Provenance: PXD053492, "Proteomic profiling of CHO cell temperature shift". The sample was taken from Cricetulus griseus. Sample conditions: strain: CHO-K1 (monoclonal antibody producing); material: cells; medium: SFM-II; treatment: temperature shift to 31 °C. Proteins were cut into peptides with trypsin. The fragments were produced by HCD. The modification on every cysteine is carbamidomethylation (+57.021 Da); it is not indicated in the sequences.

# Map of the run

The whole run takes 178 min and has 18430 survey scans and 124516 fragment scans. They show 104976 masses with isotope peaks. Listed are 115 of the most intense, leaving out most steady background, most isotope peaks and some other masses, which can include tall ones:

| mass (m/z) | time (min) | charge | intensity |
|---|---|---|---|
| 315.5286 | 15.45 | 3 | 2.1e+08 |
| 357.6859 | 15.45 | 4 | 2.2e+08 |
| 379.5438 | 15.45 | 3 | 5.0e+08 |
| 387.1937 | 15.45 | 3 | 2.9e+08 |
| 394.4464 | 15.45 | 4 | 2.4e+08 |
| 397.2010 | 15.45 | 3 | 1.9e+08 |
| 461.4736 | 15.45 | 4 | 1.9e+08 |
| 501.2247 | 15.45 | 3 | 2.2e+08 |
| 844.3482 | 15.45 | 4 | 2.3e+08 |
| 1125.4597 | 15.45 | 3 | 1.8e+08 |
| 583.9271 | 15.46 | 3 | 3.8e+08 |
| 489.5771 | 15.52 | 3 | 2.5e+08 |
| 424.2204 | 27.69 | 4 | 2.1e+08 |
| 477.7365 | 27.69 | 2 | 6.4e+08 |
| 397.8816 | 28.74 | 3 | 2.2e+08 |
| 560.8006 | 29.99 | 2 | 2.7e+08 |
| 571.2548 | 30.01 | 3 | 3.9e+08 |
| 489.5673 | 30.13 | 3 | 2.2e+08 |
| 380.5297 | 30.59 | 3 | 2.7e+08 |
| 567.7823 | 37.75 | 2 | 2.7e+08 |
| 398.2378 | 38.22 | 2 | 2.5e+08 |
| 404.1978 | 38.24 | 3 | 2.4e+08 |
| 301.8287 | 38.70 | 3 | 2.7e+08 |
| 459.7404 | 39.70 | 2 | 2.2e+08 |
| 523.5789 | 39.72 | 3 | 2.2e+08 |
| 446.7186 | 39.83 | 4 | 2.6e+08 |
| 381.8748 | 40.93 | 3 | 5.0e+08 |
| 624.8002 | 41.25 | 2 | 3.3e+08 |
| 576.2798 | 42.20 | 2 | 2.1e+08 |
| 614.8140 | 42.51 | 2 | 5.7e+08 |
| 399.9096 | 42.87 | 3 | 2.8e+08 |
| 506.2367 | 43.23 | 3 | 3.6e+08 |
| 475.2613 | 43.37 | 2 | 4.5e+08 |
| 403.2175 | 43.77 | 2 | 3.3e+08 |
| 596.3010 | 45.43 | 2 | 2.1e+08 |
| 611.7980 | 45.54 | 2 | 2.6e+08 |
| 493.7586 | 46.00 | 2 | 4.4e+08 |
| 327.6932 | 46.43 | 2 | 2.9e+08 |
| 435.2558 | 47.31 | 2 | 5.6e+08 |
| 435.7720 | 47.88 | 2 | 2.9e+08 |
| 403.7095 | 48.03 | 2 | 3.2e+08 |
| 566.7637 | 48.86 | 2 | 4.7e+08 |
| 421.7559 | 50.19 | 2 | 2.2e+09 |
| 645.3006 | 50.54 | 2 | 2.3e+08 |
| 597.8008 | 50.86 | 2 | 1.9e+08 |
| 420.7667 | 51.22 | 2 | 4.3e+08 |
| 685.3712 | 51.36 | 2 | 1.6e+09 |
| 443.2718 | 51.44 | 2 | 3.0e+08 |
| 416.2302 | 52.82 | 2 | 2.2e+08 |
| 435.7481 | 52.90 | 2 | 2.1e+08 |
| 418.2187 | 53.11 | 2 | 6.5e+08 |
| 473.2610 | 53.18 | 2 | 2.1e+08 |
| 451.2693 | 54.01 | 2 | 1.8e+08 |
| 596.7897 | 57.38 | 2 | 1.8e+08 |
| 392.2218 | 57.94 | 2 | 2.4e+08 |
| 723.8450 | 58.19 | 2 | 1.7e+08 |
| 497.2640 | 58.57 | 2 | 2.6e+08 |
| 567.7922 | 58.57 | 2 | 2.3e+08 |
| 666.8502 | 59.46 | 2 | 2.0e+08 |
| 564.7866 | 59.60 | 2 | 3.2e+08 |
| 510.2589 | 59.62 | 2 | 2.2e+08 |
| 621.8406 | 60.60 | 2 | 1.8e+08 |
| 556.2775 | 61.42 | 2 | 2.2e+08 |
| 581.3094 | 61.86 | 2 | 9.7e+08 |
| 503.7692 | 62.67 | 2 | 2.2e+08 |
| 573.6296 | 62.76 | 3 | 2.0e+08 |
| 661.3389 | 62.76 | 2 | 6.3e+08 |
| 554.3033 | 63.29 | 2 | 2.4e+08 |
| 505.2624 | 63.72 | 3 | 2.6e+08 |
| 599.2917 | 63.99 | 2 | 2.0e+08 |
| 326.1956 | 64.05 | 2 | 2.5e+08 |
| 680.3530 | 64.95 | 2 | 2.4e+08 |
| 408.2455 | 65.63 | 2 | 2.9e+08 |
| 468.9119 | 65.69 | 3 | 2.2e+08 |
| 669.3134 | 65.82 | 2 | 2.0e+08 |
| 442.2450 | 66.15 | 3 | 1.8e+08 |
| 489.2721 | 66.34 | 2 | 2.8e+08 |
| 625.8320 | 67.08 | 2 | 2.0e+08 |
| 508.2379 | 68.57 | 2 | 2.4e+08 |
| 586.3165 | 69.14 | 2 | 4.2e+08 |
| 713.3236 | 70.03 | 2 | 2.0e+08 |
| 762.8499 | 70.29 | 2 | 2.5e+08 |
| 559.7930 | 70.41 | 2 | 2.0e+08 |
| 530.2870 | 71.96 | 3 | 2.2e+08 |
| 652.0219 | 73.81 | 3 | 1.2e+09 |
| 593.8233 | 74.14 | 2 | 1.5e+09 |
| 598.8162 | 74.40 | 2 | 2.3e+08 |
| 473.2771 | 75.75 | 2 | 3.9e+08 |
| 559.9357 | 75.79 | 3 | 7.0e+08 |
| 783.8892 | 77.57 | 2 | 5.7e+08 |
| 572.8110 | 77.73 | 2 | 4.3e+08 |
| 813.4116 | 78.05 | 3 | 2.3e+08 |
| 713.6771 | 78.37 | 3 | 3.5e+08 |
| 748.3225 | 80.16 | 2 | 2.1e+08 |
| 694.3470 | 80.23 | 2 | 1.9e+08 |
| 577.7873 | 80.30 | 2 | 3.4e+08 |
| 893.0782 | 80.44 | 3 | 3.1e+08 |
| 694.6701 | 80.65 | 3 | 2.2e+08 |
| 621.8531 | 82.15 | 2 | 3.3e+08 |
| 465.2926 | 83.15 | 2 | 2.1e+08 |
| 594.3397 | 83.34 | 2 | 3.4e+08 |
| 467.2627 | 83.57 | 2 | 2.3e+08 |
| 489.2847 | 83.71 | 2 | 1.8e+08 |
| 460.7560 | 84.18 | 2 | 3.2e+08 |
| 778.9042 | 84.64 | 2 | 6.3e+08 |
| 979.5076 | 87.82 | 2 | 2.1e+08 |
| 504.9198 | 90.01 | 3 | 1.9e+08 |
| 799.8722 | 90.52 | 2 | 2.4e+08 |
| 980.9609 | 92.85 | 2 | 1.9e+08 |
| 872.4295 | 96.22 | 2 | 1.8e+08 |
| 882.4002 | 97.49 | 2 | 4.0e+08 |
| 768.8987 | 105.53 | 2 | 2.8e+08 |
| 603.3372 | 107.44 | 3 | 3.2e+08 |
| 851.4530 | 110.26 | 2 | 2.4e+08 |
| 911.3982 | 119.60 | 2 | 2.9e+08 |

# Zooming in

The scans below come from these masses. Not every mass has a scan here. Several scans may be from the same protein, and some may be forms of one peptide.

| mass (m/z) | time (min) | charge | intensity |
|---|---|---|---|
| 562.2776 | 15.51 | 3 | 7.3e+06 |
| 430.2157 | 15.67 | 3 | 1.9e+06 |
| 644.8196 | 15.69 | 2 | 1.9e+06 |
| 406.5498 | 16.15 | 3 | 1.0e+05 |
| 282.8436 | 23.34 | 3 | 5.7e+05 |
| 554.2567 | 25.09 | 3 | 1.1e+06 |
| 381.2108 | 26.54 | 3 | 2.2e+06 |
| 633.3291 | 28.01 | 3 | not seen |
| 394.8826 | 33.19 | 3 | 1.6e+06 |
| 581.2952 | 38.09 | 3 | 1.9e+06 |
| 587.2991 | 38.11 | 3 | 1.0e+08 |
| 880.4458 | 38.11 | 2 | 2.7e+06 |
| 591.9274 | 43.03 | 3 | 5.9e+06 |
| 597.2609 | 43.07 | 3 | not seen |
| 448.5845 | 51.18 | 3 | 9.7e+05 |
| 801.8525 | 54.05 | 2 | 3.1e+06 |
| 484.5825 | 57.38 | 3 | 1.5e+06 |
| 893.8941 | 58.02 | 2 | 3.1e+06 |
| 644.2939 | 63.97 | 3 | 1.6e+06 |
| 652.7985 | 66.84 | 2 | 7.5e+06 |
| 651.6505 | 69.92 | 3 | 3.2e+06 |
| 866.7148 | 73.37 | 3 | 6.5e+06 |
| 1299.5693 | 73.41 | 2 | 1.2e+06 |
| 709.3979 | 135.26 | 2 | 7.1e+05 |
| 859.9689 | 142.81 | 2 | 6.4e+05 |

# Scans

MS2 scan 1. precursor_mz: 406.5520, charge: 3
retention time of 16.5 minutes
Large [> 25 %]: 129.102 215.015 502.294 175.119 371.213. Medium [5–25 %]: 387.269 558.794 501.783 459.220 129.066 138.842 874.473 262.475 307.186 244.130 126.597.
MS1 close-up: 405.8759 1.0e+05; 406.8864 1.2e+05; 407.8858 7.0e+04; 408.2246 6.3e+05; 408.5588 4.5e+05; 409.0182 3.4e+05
Peptide call: TNKDEKDVLR
Estimated probability: 99%
From: Nucleolar protein 1 (Nop2, G3GUM9)
Fragment ions:
175.12,y1
244.13,internal KD
307.19,y5-NH3^2+
371.21,y6-H2O^2+
387.27,y3
459.22,b4
501.78,y8^2+
502.29,y4
558.79,y9^2+
874.47,y7

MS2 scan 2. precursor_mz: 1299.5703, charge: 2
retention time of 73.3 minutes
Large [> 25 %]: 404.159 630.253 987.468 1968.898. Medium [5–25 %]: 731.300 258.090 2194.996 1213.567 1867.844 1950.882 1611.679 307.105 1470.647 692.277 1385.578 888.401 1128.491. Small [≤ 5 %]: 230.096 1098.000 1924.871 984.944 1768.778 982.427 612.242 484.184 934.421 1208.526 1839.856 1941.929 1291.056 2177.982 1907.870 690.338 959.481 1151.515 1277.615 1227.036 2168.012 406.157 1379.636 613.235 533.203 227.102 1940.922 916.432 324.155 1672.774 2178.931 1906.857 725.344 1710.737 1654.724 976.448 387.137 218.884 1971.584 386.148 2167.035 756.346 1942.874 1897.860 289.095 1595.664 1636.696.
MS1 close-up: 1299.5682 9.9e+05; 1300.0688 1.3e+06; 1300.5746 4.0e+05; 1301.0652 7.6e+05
Peptide call: APEPCHPVVPEPCPSNVTPEPCQ
Estimated probability: 99%
From: Cornifin alpha (LOC100760951, A0A8C2LP27)
Fragment ions:
227.10,internal PE
230.10,internal PC-CO
258.09,internal PC
289.10,y2-H2O
307.11,y2
324.16,internal PEP
386.15,y3-H2O
387.14,y3-NH3
404.16,y3
484.18,internal PEPC
533.20,y4
612.24,y5-H2O
613.24,y5-NH3
630.25,y5
690.34,internal PCHPVV
692.28,b6
731.30,y6
888.40,b8
934.42,b17^2+
976.45,b18-NH3^2+
984.94,b18^2+
987.47,b9
1098.00,b20^2+
1128.49,y10
1213.57,b11
1291.06,p-NH3^2+
1385.58,y12
1470.65,b13
1611.68,y14
1636.70,b15-H2O
1654.72,b15
1710.74,y15
1768.78,b16
1839.86,a17
1867.84,b17
1906.86,y17
1907.87,y17 iso1
1950.88,b18-H2O
1968.90,b18
2177.98,b20-NH3
2195.00,b20

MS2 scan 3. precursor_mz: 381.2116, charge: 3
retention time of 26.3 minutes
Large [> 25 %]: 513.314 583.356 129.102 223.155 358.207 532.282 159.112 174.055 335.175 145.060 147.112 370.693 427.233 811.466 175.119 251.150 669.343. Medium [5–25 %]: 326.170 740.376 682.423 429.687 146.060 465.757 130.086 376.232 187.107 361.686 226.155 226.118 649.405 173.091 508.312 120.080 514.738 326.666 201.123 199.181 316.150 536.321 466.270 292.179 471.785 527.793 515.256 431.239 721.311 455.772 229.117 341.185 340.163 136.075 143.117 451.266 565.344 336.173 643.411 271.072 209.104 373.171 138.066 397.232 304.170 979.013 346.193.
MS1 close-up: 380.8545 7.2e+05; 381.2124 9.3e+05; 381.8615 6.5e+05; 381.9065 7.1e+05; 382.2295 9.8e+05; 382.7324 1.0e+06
Peptide call: SGSVEVPKPNK
Estimated probability: 99%
From: Nucleolar protein 1 (Nop2, G3GUM9)
Fragment ions:
129.10,y1-H2O
130.09,y1-NH3
145.06,b2
147.11,y1
292.18,y5^2+
316.15,internal SVE
326.17,internal EVP
341.19,y3-NH3
358.21,y3
373.17,internal GSVE
397.23,y7-H2O^2+
455.77,y8^2+
527.79,y10^2+
583.36,y5
682.42,y6
811.47,y7

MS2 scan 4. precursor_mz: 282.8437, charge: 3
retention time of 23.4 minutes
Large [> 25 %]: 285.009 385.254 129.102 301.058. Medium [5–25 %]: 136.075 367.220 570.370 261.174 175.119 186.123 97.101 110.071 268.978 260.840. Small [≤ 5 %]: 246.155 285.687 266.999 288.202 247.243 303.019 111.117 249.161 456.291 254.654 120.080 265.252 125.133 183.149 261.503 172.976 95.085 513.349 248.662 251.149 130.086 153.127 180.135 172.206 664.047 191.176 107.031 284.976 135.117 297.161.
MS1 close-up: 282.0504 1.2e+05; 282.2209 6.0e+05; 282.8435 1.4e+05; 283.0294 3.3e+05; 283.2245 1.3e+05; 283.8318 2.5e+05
Peptide call: LYGKPIR
Estimated probability: 99%
From: Splicing factor 3B subunit 4 (Sf3b4, G3H2U6)
Fragment ions:
136.08,Imm-Y
175.12,y1
248.66,y4-NH3^2+
249.16,a2
285.69,y5^2+
288.20,y2
367.22,y6^2+
385.25,y3
513.35,y4
570.37,y5

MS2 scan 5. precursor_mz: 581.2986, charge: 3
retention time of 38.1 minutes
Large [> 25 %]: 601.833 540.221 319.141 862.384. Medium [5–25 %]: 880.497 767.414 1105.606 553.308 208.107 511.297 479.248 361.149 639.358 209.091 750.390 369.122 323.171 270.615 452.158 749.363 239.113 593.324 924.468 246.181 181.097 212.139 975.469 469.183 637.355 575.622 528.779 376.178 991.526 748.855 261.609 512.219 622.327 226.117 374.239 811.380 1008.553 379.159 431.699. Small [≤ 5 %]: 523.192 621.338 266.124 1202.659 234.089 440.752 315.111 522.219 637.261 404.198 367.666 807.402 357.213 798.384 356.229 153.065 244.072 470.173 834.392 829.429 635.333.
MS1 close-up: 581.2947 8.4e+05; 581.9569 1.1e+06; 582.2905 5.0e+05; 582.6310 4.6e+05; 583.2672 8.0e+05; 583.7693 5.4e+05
Peptide call: QPCT[-18.0106]APPQLQQHQVK
Estimated probability: 90%
From: Cornifin alpha (LOC100760951, A0A8C2LP27)
Fragment ions:
208.11,b2-H2O
209.09,b2-NH3
226.12,b2
244.07,internal CT[-18.0106]
246.18,y2
266.12,internal QH
315.11,internal CT[-18.0106]A
323.17,internal PPQ
356.23,y3-H2O
357.21,y3-NH3
369.12,b3-NH3
374.24,y3
440.75,y7^2+
452.16,b4-NH3
469.18,b4
511.30,y4
523.19,b5-NH3
540.22,b5
553.31,y9^2+
575.62,p-NH3^3+
593.32,y10-NH3^2+
601.83,y10^2+
622.33,y5-NH3
637.36,y11^2+
639.36,y5
748.86,b13^2+
749.36,b13^2+ iso1
750.39,y6-NH3
767.41,y6
798.38,b14^2+
834.39,a8
862.38,b8
880.50,y7
975.47,b9
991.53,y8-NH3
1008.55,y8
1105.61,y9
1202.66,y10

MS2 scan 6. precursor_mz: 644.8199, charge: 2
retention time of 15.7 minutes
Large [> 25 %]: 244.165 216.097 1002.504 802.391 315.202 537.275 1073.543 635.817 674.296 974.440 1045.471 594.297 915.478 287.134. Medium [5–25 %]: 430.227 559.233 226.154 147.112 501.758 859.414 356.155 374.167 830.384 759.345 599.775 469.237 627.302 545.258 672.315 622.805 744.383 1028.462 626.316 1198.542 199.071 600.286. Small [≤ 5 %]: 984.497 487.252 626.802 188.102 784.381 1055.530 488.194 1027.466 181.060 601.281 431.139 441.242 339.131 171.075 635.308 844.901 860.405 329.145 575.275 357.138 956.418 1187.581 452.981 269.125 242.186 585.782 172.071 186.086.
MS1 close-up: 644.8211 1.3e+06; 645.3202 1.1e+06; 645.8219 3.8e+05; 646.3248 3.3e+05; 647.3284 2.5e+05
Peptide call: TNASLKEDDAPK
Estimated probability: 99%
From: Nucleolar protein 1 (Nop2, G3GUM9)
Fragment ions:
147.11,y1
186.09,internal NA
188.10,a2
199.07,b2-NH3
216.10,b2
226.15,y2-H2O
242.19,internal LK
244.17,y2
269.13,b3-H2O
287.13,b3
315.20,y3
356.16,b4-H2O
357.14,b4-NH3
374.17,b4
430.23,y4
431.14,internal EDDA
469.24,b5-H2O
487.25,b5
488.19,internal KEDD
501.76,y9^2+
537.28,y10^2+
545.26,y5
585.78,y11-NH3^2+
594.30,y11^2+
635.82,p-H2O^2+
674.30,y6
744.38,b7
784.38,y7-H2O
802.39,y7
859.41,b8
915.48,y8
974.44,b9
984.50,y9-H2O
1002.50,y9
1027.47,b10-H2O
1045.47,b10
1055.53,y10-H2O
1073.54,y10
1187.58,y11

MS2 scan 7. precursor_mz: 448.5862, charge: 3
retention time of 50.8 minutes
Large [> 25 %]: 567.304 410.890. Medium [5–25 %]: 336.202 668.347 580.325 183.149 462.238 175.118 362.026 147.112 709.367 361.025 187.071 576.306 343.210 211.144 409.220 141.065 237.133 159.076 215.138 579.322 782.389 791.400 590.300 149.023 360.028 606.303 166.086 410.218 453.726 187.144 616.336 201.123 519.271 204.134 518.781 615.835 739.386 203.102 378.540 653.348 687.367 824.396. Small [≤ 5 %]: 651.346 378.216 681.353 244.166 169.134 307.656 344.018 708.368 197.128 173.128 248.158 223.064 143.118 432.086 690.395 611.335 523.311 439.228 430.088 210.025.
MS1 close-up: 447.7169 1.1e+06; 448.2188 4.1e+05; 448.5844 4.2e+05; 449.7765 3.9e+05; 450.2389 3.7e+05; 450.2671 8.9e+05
Peptide call: LPPLPPRDDAPR
Estimated probability: 99%
From: Protein CREG1 isoform X1 (Creg1, A0A9J7G3N1)
Fragment ions:
175.12,y1
183.15,a2
211.14,b2
343.21,y3
378.54,y10^3+
410.89,y11^3+
453.73,y8-NH3^2+
462.24,y8^2+
518.78,y9^2+
567.30,y10^2+
576.31,b11-H2O^2+
615.84,y11^2+
616.34,y11^2+ iso1

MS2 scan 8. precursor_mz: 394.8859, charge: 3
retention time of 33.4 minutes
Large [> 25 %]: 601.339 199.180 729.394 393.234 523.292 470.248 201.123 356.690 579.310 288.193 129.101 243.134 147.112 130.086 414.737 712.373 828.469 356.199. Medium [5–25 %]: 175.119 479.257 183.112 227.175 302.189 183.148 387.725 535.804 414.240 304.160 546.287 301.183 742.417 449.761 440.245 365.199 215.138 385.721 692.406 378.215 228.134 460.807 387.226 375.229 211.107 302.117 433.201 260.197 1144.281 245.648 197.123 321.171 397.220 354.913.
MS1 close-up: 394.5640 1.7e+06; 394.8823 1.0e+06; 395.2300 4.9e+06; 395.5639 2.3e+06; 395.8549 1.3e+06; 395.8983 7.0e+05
Peptide call: HFRPVLEER
Estimated probability: 90%
From: NADH dehydrogenase [ubiquinone] flavoprotein 1, mitochondrial (Ndufv1, G3I3Y5)
Fragment ions:
175.12,y1
304.16,y2
433.20,y3
440.25,b7^2+
449.76,y7^2+
523.29,y8^2+
546.29,y4

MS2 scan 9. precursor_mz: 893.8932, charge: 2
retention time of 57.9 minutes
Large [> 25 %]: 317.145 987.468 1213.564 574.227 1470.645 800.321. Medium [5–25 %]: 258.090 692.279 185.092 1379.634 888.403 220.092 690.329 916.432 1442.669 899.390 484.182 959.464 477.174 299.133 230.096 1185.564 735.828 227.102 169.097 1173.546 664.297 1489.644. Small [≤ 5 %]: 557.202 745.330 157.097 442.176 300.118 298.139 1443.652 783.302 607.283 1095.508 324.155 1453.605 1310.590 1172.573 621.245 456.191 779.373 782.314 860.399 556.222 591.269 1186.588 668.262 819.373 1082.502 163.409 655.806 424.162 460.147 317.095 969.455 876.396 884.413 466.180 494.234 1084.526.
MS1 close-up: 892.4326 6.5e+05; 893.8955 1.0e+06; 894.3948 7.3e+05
Compared with scan 2, this peptide measures about 811.35 Da lighter. Recurring here: scan 2's b6, b8, b9, b11 and b13. Moved by the same mass: that scan's y10 to 317.15 (y3 here), y12 to 574.23 (y5 here), y14 to 800.32 (y7 here), y15 to 899.39 (y8 here), y17 to 1095.51 (y10 here).
Peptide call: APEPCHPVVPEPCPSN
Estimated probability: 99%
From: Cornifin alpha (LOC100760951, A0A8C2LP27)
Fragment ions:
157.10,internal PS-CO
169.10,b2
185.09,internal PS
220.09,y2
227.10,internal PE
230.10,internal PC-CO
258.09,internal PC
298.14,b3
299.13,y3-H2O
300.12,y3-NH3
317.15,y3
324.16,internal PEP
442.18,internal PCPS
460.15,y4-NH3
477.17,y4
484.18,internal PEPC
494.23,b9^2+
556.22,y5-H2O
557.20,y5-NH3
574.23,y5
591.27,internal PCHPV
607.28,b11^2+
621.25,internal PEPCH
655.81,b12^2+
692.28,b6
735.83,b13^2+
745.33,y13^2+
782.31,y7-H2O
783.30,y7-NH3
800.32,y7
888.40,b8
899.39,y8
969.46,b9-H2O
987.47,b9
1084.53,b10
1095.51,y10
1185.56,a11
1213.56,b11
1470.65,b13
1489.64,y13

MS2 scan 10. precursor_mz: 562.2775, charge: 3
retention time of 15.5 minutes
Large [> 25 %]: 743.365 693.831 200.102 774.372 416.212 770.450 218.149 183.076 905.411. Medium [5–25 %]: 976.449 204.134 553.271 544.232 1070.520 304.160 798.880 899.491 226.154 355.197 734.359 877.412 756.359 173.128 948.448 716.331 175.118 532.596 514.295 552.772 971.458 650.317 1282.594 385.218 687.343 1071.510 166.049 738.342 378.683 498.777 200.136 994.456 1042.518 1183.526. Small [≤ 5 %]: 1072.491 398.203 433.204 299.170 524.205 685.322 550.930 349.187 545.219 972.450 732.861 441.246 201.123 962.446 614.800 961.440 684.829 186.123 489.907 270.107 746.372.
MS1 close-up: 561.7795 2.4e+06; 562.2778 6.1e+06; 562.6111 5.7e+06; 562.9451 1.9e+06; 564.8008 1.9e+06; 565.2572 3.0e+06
Peptide call: AQVSARPQESSQPDGK
Estimated probability: 90%
From: Nucleolar protein 1 (Nop2, G3GUM9)
Fragment ions:
183.08,b2-NH3
186.12,y2-H2O
200.10,b2
204.13,y2
270.11,internal PDG
299.17,b3
398.20,y4-H2O
416.21,y4
614.80,y11^2+
650.32,y12^2+
684.83,y13-H2O^2+
685.32,y13-NH3^2+
693.83,y13^2+
734.36,y14-H2O^2+
743.37,y14^2+
798.88,y15-NH3^2+
1072.49,y10
1282.59,y12-NH3

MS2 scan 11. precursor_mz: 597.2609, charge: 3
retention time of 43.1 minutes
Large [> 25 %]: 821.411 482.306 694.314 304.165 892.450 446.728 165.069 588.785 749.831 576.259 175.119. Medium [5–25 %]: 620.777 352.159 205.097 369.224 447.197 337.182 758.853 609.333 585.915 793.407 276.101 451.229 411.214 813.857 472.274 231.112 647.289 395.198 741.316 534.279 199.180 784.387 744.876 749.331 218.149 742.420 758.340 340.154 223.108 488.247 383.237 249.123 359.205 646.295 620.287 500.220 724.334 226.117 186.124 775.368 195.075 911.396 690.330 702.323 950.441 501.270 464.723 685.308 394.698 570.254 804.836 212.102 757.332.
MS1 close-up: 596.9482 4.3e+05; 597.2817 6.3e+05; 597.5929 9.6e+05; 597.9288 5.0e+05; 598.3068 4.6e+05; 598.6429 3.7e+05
Peptide call: M[+15.9949]QQFAEQHQAQHSGF
Estimated probability: 90%
From: NADH dehydrogenase [ubiquinone] flavoprotein 1, mitochondrial (Ndufv1, G3I3Y5)
Fragment ions:
205.10,y2-H2O
212.10,b2-CH4SO
223.11,y2
276.10,b2
447.20,y4
620.29,y11^2+
646.30,y6
685.31,y12-NH3^2+
749.33,y13-NH3^2+
757.33,y7-NH3
911.40,y8

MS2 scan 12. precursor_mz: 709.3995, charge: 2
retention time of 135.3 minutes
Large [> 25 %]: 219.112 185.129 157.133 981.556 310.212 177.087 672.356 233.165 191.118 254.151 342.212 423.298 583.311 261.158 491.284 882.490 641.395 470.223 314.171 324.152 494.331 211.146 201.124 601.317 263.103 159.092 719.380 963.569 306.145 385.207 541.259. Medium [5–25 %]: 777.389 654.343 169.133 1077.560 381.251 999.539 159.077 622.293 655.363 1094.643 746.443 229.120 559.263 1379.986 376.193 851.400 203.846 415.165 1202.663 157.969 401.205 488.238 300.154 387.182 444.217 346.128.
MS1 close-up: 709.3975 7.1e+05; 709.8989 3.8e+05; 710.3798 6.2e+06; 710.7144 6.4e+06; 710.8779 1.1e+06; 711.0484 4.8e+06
Peptide call: ALESSIAPIVIFAS
Estimated probability: 99%
From: RuvB-like helicase (Ruvbl1, G3HIC5)
Fragment ions:
157.13,a2
159.08,y2-H2O
177.09,y2
185.13,b2
306.15,y3-H2O
310.21,internal PIV
314.17,b3
324.15,y3
381.25,internal APIV
401.21,b4
423.30,internal PIVI
470.22,b5-H2O
488.24,b5
583.31,b6-H2O
601.32,b6
654.34,b7-H2O
672.36,b7
746.44,y7
882.49,b9
981.56,b10
1094.64,b11

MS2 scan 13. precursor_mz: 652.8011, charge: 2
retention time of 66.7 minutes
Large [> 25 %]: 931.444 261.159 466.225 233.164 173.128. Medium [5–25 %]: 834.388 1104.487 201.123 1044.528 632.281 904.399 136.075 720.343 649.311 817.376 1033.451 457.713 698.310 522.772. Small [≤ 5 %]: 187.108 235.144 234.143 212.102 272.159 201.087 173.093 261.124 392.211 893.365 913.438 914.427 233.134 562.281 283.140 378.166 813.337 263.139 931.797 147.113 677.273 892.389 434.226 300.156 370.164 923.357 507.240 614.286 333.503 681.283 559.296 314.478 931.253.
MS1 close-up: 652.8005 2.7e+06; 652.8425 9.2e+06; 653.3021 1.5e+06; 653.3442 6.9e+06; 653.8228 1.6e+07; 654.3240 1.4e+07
Peptide call: SLAESYFDSTGK
Estimated probability: 99%
From: Glutathione S-transferase LANCL1 (Lancl1, A0A061IF87)
Fragment ions:
136.08,Imm-Y
147.11,y1
173.13,a2
187.11,y2-NH3
201.12,b2
272.16,b3
392.21,y4
507.24,y5
817.38,y7
904.40,y8
1033.45,y9
1104.49,y10
Probably mixed in: FLIPNASQAESK, charge 2, m/z 652.84; its peaks: y2 234.14, b2 261.16, y4 434.23, y5 562.28, y6 649.31, y8 834.39, y9 931.44, y10 1044.53

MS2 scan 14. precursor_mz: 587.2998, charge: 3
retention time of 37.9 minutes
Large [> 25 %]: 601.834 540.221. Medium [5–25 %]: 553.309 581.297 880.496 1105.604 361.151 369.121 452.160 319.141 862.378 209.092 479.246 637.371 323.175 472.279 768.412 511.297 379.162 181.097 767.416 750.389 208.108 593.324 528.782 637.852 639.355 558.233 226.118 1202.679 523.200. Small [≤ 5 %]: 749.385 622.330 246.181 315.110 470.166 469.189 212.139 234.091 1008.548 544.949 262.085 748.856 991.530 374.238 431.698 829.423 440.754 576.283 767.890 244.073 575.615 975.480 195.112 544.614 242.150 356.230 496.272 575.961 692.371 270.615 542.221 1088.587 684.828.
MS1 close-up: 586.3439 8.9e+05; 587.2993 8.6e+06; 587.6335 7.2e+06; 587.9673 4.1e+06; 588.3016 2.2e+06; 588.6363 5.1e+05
Compared with scan 5, this peptide measures about 18.00 Da heavier. Recurring here: scan 5's y5, y6, y7, y7^2+, y8, y9, y9^2+ and y10^2+. Moved by the same mass: that scan's b5 to 558.23.
Peptide call: QPCTAPPQLQQHQVK
Estimated probability: 99%
From: Cornifin alpha (LOC100760951, A0A8C2LP27)
Fragment ions:
195.11,internal PP
208.11,b2-H2O
209.09,b2-NH3
226.12,b2
234.09,internal CT-CO
242.15,internal QL
244.07,internal CT-H2O
246.18,y2
262.09,internal CT
356.23,y3-H2O
369.12,b3-NH3
374.24,y3
440.75,y7^2+
469.19,b4-H2O
470.17,b4-NH3
496.27,y8-NH3^2+
511.30,y4
540.22,b5-H2O
544.61,y14^3+
544.95,y14^3+ iso1
553.31,y9^2+
558.23,b5
581.30,p-H2O^3+
593.32,y10-NH3^2+
601.83,y10^2+
622.33,y5-NH3
639.36,y5
684.83,b12-H2O^2+
692.37,internal PPQLQQ
748.86,b13-H2O^2+
750.39,y6-NH3
767.42,y6
767.89,y13^2+
862.38,b8-H2O
880.50,y7
991.53,y8-NH3
1008.55,y8
1088.59,y9-NH3
1105.60,y9

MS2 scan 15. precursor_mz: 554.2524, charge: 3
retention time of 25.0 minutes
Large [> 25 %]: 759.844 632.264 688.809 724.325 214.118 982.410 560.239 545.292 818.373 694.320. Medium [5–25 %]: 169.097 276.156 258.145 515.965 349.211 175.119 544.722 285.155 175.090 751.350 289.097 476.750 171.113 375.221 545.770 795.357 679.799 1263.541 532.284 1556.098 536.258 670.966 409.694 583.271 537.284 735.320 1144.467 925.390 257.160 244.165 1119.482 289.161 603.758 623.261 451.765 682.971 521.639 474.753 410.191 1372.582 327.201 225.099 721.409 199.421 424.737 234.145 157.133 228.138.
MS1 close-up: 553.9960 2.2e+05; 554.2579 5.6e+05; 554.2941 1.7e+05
Peptide call: AAAALGSHGSCSSEVEK
Estimated probability: 90%
From: V-type proton ATPase subunit G (Atp6v1g1, G3HHY9)
Fragment ions:
171.11,internal LG
214.12,b3
225.10,internal SH
257.16,a4
258.15,y2-H2O
276.16,y2
285.16,b4
327.20,internal AAAL
375.22,y3
560.24,y10^2+
603.76,y11^2+
623.26,y12-H2O^2+
632.26,y12^2+
679.80,y13-H2O^2+
688.81,y13^2+
724.33,y14^2+
759.84,y15^2+
795.36,y16^2+
925.39,y8
982.41,y9
1119.48,y10
1263.54,y12

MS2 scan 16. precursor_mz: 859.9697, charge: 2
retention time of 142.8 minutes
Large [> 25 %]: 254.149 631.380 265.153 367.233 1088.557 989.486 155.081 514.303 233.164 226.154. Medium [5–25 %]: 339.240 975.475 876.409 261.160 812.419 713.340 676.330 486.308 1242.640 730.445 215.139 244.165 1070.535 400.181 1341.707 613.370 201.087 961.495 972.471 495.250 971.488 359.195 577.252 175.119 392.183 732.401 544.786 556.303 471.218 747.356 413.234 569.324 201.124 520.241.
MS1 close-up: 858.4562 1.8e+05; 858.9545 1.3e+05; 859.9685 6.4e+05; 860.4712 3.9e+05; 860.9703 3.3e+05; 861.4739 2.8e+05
Peptide call: YIDQGVAELVPGVLFV
Estimated probability: 99%
From: RuvB-like helicase (Ruvbl1, G3HIC5)
Fragment ions:
155.08,internal PG
201.09,internal AE
233.16,internal LF-CO
254.15,internal VPG
261.16,internal LF
265.15,y2
367.23,internal LVPG
392.18,b3
400.18,internal DQGV
514.30,internal PGVLF
520.24,b4
577.25,b5
631.38,y6
676.33,b6
730.45,y7
747.36,b7
876.41,b8
961.50,a9
971.49,b9-H2O
972.47,b9-NH3
989.49,b9
1070.54,b10-H2O
1088.56,b10
1242.64,b12
1341.71,b13

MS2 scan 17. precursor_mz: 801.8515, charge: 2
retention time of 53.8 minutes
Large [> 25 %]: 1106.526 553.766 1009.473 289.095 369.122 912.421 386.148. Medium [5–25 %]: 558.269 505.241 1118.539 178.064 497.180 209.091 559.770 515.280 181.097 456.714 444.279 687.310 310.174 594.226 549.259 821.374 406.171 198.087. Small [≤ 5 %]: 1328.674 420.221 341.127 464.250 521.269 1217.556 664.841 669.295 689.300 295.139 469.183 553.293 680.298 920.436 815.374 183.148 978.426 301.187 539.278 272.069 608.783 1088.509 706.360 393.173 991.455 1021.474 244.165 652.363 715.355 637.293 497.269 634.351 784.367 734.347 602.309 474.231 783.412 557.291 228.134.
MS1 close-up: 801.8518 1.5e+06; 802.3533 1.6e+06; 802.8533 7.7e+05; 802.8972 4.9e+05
Peptide call: [-17.0265]-QPCQPPPQEPCGPK
Estimated probability: 99%
From: Cornifin alpha (LOC100760951, A0A8C2LP27)
Fragment ions:
181.10,a2
209.09,b2
244.17,y2
289.10,internal CQ
301.19,y3
341.13,a3
369.12,b3
386.15,internal PCQ
420.22,internal QPPP
456.71,y8^2+
469.18,a4
497.18,b4
505.24,y9^2+
553.77,y10^2+
558.27,y5
594.23,b5
669.30,y6-H2O
687.31,y6
689.30,y12-NH3^2+
815.37,y7
912.42,y8
991.46,y9-H2O
1009.47,y9
1088.51,y10-H2O
1106.53,y10
1217.56,y11-NH3
Probably mixed in: SSTPLPTVSSSAENAR, charge 2, m/z 802.39; its peaks: y8 821.37, y9 920.44, y11 1118.54, y13 1328.67

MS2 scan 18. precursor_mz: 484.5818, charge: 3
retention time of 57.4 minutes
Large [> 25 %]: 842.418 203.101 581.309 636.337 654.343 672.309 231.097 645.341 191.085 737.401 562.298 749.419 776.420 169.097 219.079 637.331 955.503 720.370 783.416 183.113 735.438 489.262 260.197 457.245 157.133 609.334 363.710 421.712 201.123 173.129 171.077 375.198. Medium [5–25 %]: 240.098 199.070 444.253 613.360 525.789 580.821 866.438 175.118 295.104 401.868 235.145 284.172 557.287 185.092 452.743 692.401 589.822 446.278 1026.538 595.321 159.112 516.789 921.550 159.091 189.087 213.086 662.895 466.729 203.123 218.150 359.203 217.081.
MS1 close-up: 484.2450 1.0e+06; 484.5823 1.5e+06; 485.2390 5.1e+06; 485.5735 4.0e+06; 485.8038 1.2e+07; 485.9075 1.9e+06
Peptide call: GSEQESVKEFLAK
Estimated probability: 90%
From: cAMP-dependent protein kinase catalytic subunit alpha (PRKACA, P25321)
Fragment ions:
201.12,y2-NH3
218.15,y2
516.79,y9-H2O^2+
525.79,y9^2+
580.82,y10-H2O^2+
581.31,y10-NH3^2+
589.82,y10^2+
645.34,y11-H2O^2+
654.34,y11^2+
735.44,y6
921.55,y8
Probably mixed in: ESNPALGIDCLHK, charge 3, m/z 485.24; its peaks: b2 217.08, y2 284.17, y4 557.29, y5 672.31, y7 842.42, y8 955.50, y9 1026.54

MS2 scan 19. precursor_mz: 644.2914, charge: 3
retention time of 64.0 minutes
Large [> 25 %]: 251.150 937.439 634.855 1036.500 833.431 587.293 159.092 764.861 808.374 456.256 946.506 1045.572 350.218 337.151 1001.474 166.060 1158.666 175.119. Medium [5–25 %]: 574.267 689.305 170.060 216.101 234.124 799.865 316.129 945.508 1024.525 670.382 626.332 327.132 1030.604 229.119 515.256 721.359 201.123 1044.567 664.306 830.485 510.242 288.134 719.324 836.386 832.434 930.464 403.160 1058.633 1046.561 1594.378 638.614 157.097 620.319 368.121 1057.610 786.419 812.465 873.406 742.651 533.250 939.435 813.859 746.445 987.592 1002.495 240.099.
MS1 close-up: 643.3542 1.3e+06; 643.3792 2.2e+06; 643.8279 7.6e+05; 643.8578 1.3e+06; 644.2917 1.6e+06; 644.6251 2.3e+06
Peptide call: WESPSQNTAQLDHFDR
Estimated probability: 90%
From: cAMP-dependent protein kinase catalytic subunit alpha (PRKACA, P25321)
Fragment ions:
159.09,Imm-W
175.12,y1
288.13,a2
316.13,b2
403.16,b3
510.24,y13^3+
574.27,y4
638.61,p-NH3^3+
664.31,y11-NH3^2+
689.31,y5
764.86,y13^2+
799.87,y14-NH3^2+
808.37,y14^2+
1001.47,y8

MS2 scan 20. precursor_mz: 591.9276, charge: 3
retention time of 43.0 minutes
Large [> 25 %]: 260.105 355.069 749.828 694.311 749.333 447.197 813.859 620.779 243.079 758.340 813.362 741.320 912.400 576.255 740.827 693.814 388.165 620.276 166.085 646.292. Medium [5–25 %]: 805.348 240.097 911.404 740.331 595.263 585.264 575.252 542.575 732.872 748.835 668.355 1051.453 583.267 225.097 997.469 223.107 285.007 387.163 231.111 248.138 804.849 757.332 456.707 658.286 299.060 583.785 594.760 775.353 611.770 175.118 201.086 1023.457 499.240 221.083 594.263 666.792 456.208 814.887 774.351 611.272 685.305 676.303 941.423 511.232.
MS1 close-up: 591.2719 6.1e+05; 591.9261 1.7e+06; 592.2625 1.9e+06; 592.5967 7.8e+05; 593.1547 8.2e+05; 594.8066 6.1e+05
Against scan 11, this peptide measures about 16.00 Da lighter. Shared peaks include scan 11's y2, y4, y6, y8 and y11^2+. Moved by the same mass: scan 11's b2 to 260.11.
Peptide call: MQQFAEQHQAQHSGF
Estimated probability: 99%
From: NADH dehydrogenase [ubiquinone] flavoprotein 1, mitochondrial (Ndufv1, G3I3Y5)
Fragment ions:
166.09,y1
223.11,y2
243.08,b2-NH3
260.11,b2
388.17,b3
447.20,y4
456.21,y8^2+
511.23,y9-H2O^2+
575.25,y5
611.27,y11-H2O^2+
611.77,y11-H2O^2+ iso1
620.28,y11^2+
646.29,y6
693.81,y12^2+
748.84,y13-H2O^2+
749.33,y13-NH3^2+
774.35,y7
804.85,b14^2+
805.35,b14^2+ iso1
813.36,y14-NH3^2+
813.86,y14-NH3^2+ iso1
911.40,y8

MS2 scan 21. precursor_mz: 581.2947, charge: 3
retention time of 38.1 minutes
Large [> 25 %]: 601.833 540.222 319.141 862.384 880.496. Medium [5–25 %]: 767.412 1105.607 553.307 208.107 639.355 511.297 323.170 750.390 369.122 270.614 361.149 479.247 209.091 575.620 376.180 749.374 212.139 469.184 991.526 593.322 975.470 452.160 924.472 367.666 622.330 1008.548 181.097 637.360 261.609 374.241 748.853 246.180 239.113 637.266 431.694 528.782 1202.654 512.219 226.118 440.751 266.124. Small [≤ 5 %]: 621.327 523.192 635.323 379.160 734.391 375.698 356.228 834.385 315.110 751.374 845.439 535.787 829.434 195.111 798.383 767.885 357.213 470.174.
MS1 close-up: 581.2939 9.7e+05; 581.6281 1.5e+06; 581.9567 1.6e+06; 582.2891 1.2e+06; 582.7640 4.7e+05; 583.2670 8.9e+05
Same precursor as scan 5 and at about the same time. Recurring here: that scan's y6, y7, y7^2+, y8, y9, y9^2+, y10 and y10^2+.
Peptide call: QPCT[-18.0106]APPQLQQHQVK
Estimated probability: 90%
From: Cornifin alpha (LOC100760951, A0A8C2LP27)
Fragment ions:
195.11,internal PP
208.11,b2-H2O
209.09,b2-NH3
226.12,b2
246.18,y2
266.12,internal QH
315.11,internal CT[-18.0106]A
323.17,internal PPQ
356.23,y3-H2O
357.21,y3-NH3
369.12,b3-NH3
374.24,y3
375.70,y6-NH3^2+
440.75,y7^2+
452.16,b4-NH3
469.18,b4
511.30,y4
523.19,b5-NH3
540.22,b5
553.31,y9^2+
575.62,p-NH3^3+
593.32,y10-NH3^2+
601.83,y10^2+
622.33,y5-NH3
639.36,y5
748.85,b13^2+
750.39,y6-NH3
767.41,y6
798.38,b14^2+
834.39,a8
862.38,b8
880.50,y7
975.47,b9
991.53,y8-NH3
1008.55,y8
1105.61,y9
1202.65,y10

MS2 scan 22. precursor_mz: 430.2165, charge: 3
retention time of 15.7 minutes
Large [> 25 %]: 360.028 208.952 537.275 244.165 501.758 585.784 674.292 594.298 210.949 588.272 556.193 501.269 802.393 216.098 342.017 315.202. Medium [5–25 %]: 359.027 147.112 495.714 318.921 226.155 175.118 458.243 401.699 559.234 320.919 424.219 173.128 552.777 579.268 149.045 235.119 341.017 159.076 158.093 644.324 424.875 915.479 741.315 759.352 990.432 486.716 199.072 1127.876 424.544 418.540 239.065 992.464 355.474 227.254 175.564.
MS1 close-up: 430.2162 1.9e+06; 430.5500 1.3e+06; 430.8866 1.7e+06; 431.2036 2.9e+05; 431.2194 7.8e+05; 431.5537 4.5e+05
Same neutral mass as scan 6, at another charge and at about the same time. Recurring here: scan 6's y2, y3, y6, y7, y8, y9^2+, y10^2+ and y11^2+.
Peptide call: TNASLKEDDAPK
Estimated probability: 99%
From: Nucleolar protein 1 (Nop2, G3GUM9)
Fragment ions:
147.11,y1
159.08,internal AS
199.07,b2-NH3
216.10,b2
226.16,y2-H2O
244.17,y2
315.20,y3
401.70,y7^2+
424.54,p-NH3^3+
424.88,p-NH3^3+ iso1
458.24,y8^2+
501.76,y9^2+
537.28,y10^2+
585.78,y11-NH3^2+
594.30,y11^2+
674.29,y6
802.39,y7
915.48,y8

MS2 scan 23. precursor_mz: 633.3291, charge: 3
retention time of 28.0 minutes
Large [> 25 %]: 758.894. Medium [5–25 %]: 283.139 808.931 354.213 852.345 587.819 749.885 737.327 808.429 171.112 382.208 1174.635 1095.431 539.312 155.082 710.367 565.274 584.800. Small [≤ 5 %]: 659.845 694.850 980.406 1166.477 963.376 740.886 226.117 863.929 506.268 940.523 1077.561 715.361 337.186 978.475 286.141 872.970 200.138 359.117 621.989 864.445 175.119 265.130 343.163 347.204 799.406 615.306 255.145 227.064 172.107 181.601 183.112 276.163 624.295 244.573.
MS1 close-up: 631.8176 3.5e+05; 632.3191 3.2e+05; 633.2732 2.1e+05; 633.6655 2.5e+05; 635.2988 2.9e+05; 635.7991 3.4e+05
Peptide call: GPQVPTGSPHGSTRPPPTK
Estimated probability: 99%
From: Nucleolar protein 1 (Nop2, G3GUM9)
Fragment ions:
155.08,b2
226.12,internal PQ
255.15,a3
265.13,b3-H2O
283.14,b3
343.16,internal PTGS
354.21,a4
382.21,b4
539.31,y5
587.82,y11^2+
659.85,y13^2+
710.37,y14^2+
749.89,y15-H2O^2+
758.89,y15^2+
808.43,y16^2+
808.93,y16^2+ iso1
940.52,y9
1174.64,y11

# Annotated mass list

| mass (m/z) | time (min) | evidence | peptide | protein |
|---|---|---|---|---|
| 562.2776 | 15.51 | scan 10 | AQVSARPQESSQPDGK | Nop2 |
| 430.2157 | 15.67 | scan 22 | TNASLKEDDAPK | Nop2 |
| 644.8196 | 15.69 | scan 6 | TNASLKEDDAPK | Nop2 |
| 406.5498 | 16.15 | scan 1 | TNKDEKDVLR | Nop2 |
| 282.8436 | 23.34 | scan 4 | LYGKPIR | Sf3b4 |
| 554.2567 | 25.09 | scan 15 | AAAALGSHGSCSSEVEK | Atp6v1g1 |
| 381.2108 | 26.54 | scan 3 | SGSVEVPKPNK | Nop2 |
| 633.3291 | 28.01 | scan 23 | GPQVPTGSPHGSTRPPPTK | Nop2 |
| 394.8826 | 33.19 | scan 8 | HFRPVLEER | Ndufv1 |
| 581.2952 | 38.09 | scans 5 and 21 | QPCT[-18.0106]APPQLQQHQVK | Cornifin alpha (A0A8C2LP27) |
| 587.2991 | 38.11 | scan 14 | QPCTAPPQLQQHQVK | Cornifin alpha (A0A8C2LP27) |
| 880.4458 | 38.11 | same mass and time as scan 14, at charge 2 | QPCTAPPQLQQHQVK | Cornifin alpha (A0A8C2LP27) |
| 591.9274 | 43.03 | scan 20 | MQQFAEQHQAQHSGF | Ndufv1 |
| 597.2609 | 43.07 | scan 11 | M[+15.9949]QQFAEQHQAQHSGF | Ndufv1 |
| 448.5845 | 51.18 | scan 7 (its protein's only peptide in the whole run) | LPPLPPRDDAPR | Creg1 (rests on one peptide) |
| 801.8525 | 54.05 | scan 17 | [-17.0265]-QPCQPPPQEPCGPK | Cornifin alpha (A0A8C2LP27) |
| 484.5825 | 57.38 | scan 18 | GSEQESVKEFLAK | PRKACA |
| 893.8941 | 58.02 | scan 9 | APEPCHPVVPEPCPSN | Cornifin alpha (A0A8C2LP27) |
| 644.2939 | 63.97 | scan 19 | WESPSQNTAQLDHFDR | PRKACA |
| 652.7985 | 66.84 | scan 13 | SLAESYFDSTGK | Lancl1 |
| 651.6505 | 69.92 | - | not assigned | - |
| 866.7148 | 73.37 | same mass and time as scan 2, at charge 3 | APEPCHPVVPEPCPSNVTPEPCQ | Cornifin alpha (A0A8C2LP27) |
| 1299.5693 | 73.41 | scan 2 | APEPCHPVVPEPCPSNVTPEPCQ | Cornifin alpha (A0A8C2LP27) |
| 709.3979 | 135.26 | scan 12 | ALESSIAPIVIFAS | Ruvbl1 |
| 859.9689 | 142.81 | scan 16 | YIDQGVAELVPGVLFV | Ruvbl1 |

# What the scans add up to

- Scans 1, 3, 6, 10, 22 and 23: 5 peptides of Nucleolar protein 1 (Nop2, G3GUM9). These scans cover residues 57-67, 459-468, 651-666 and 748-778 of its 790 residues.
- Scans 2, 5, 9, 14, 17 and 21: 4 peptides of Cornifin alpha (LOC100760951, A0A8C2LP27). These scans cover residues 8-36 and 101-123 of its 129 residues.
- Scans 8, 11 and 20: 2 peptides of NADH dehydrogenase [ubiquinone] flavoprotein 1, mitochondrial (Ndufv1, G3I3Y5). These scans cover residues 441-464 of its 464 residues.
- Scans 12 and 16: 2 peptides of RuvB-like helicase (Ruvbl1, G3HIC5). These scans cover residues 286-301 and 318-331 of its 456 residues.
- Scans 18 and 19: 2 peptides of cAMP-dependent protein kinase catalytic subunit alpha (PRKACA, P25321). These scans cover residues 10-22 and 31-46 of its 351 residues.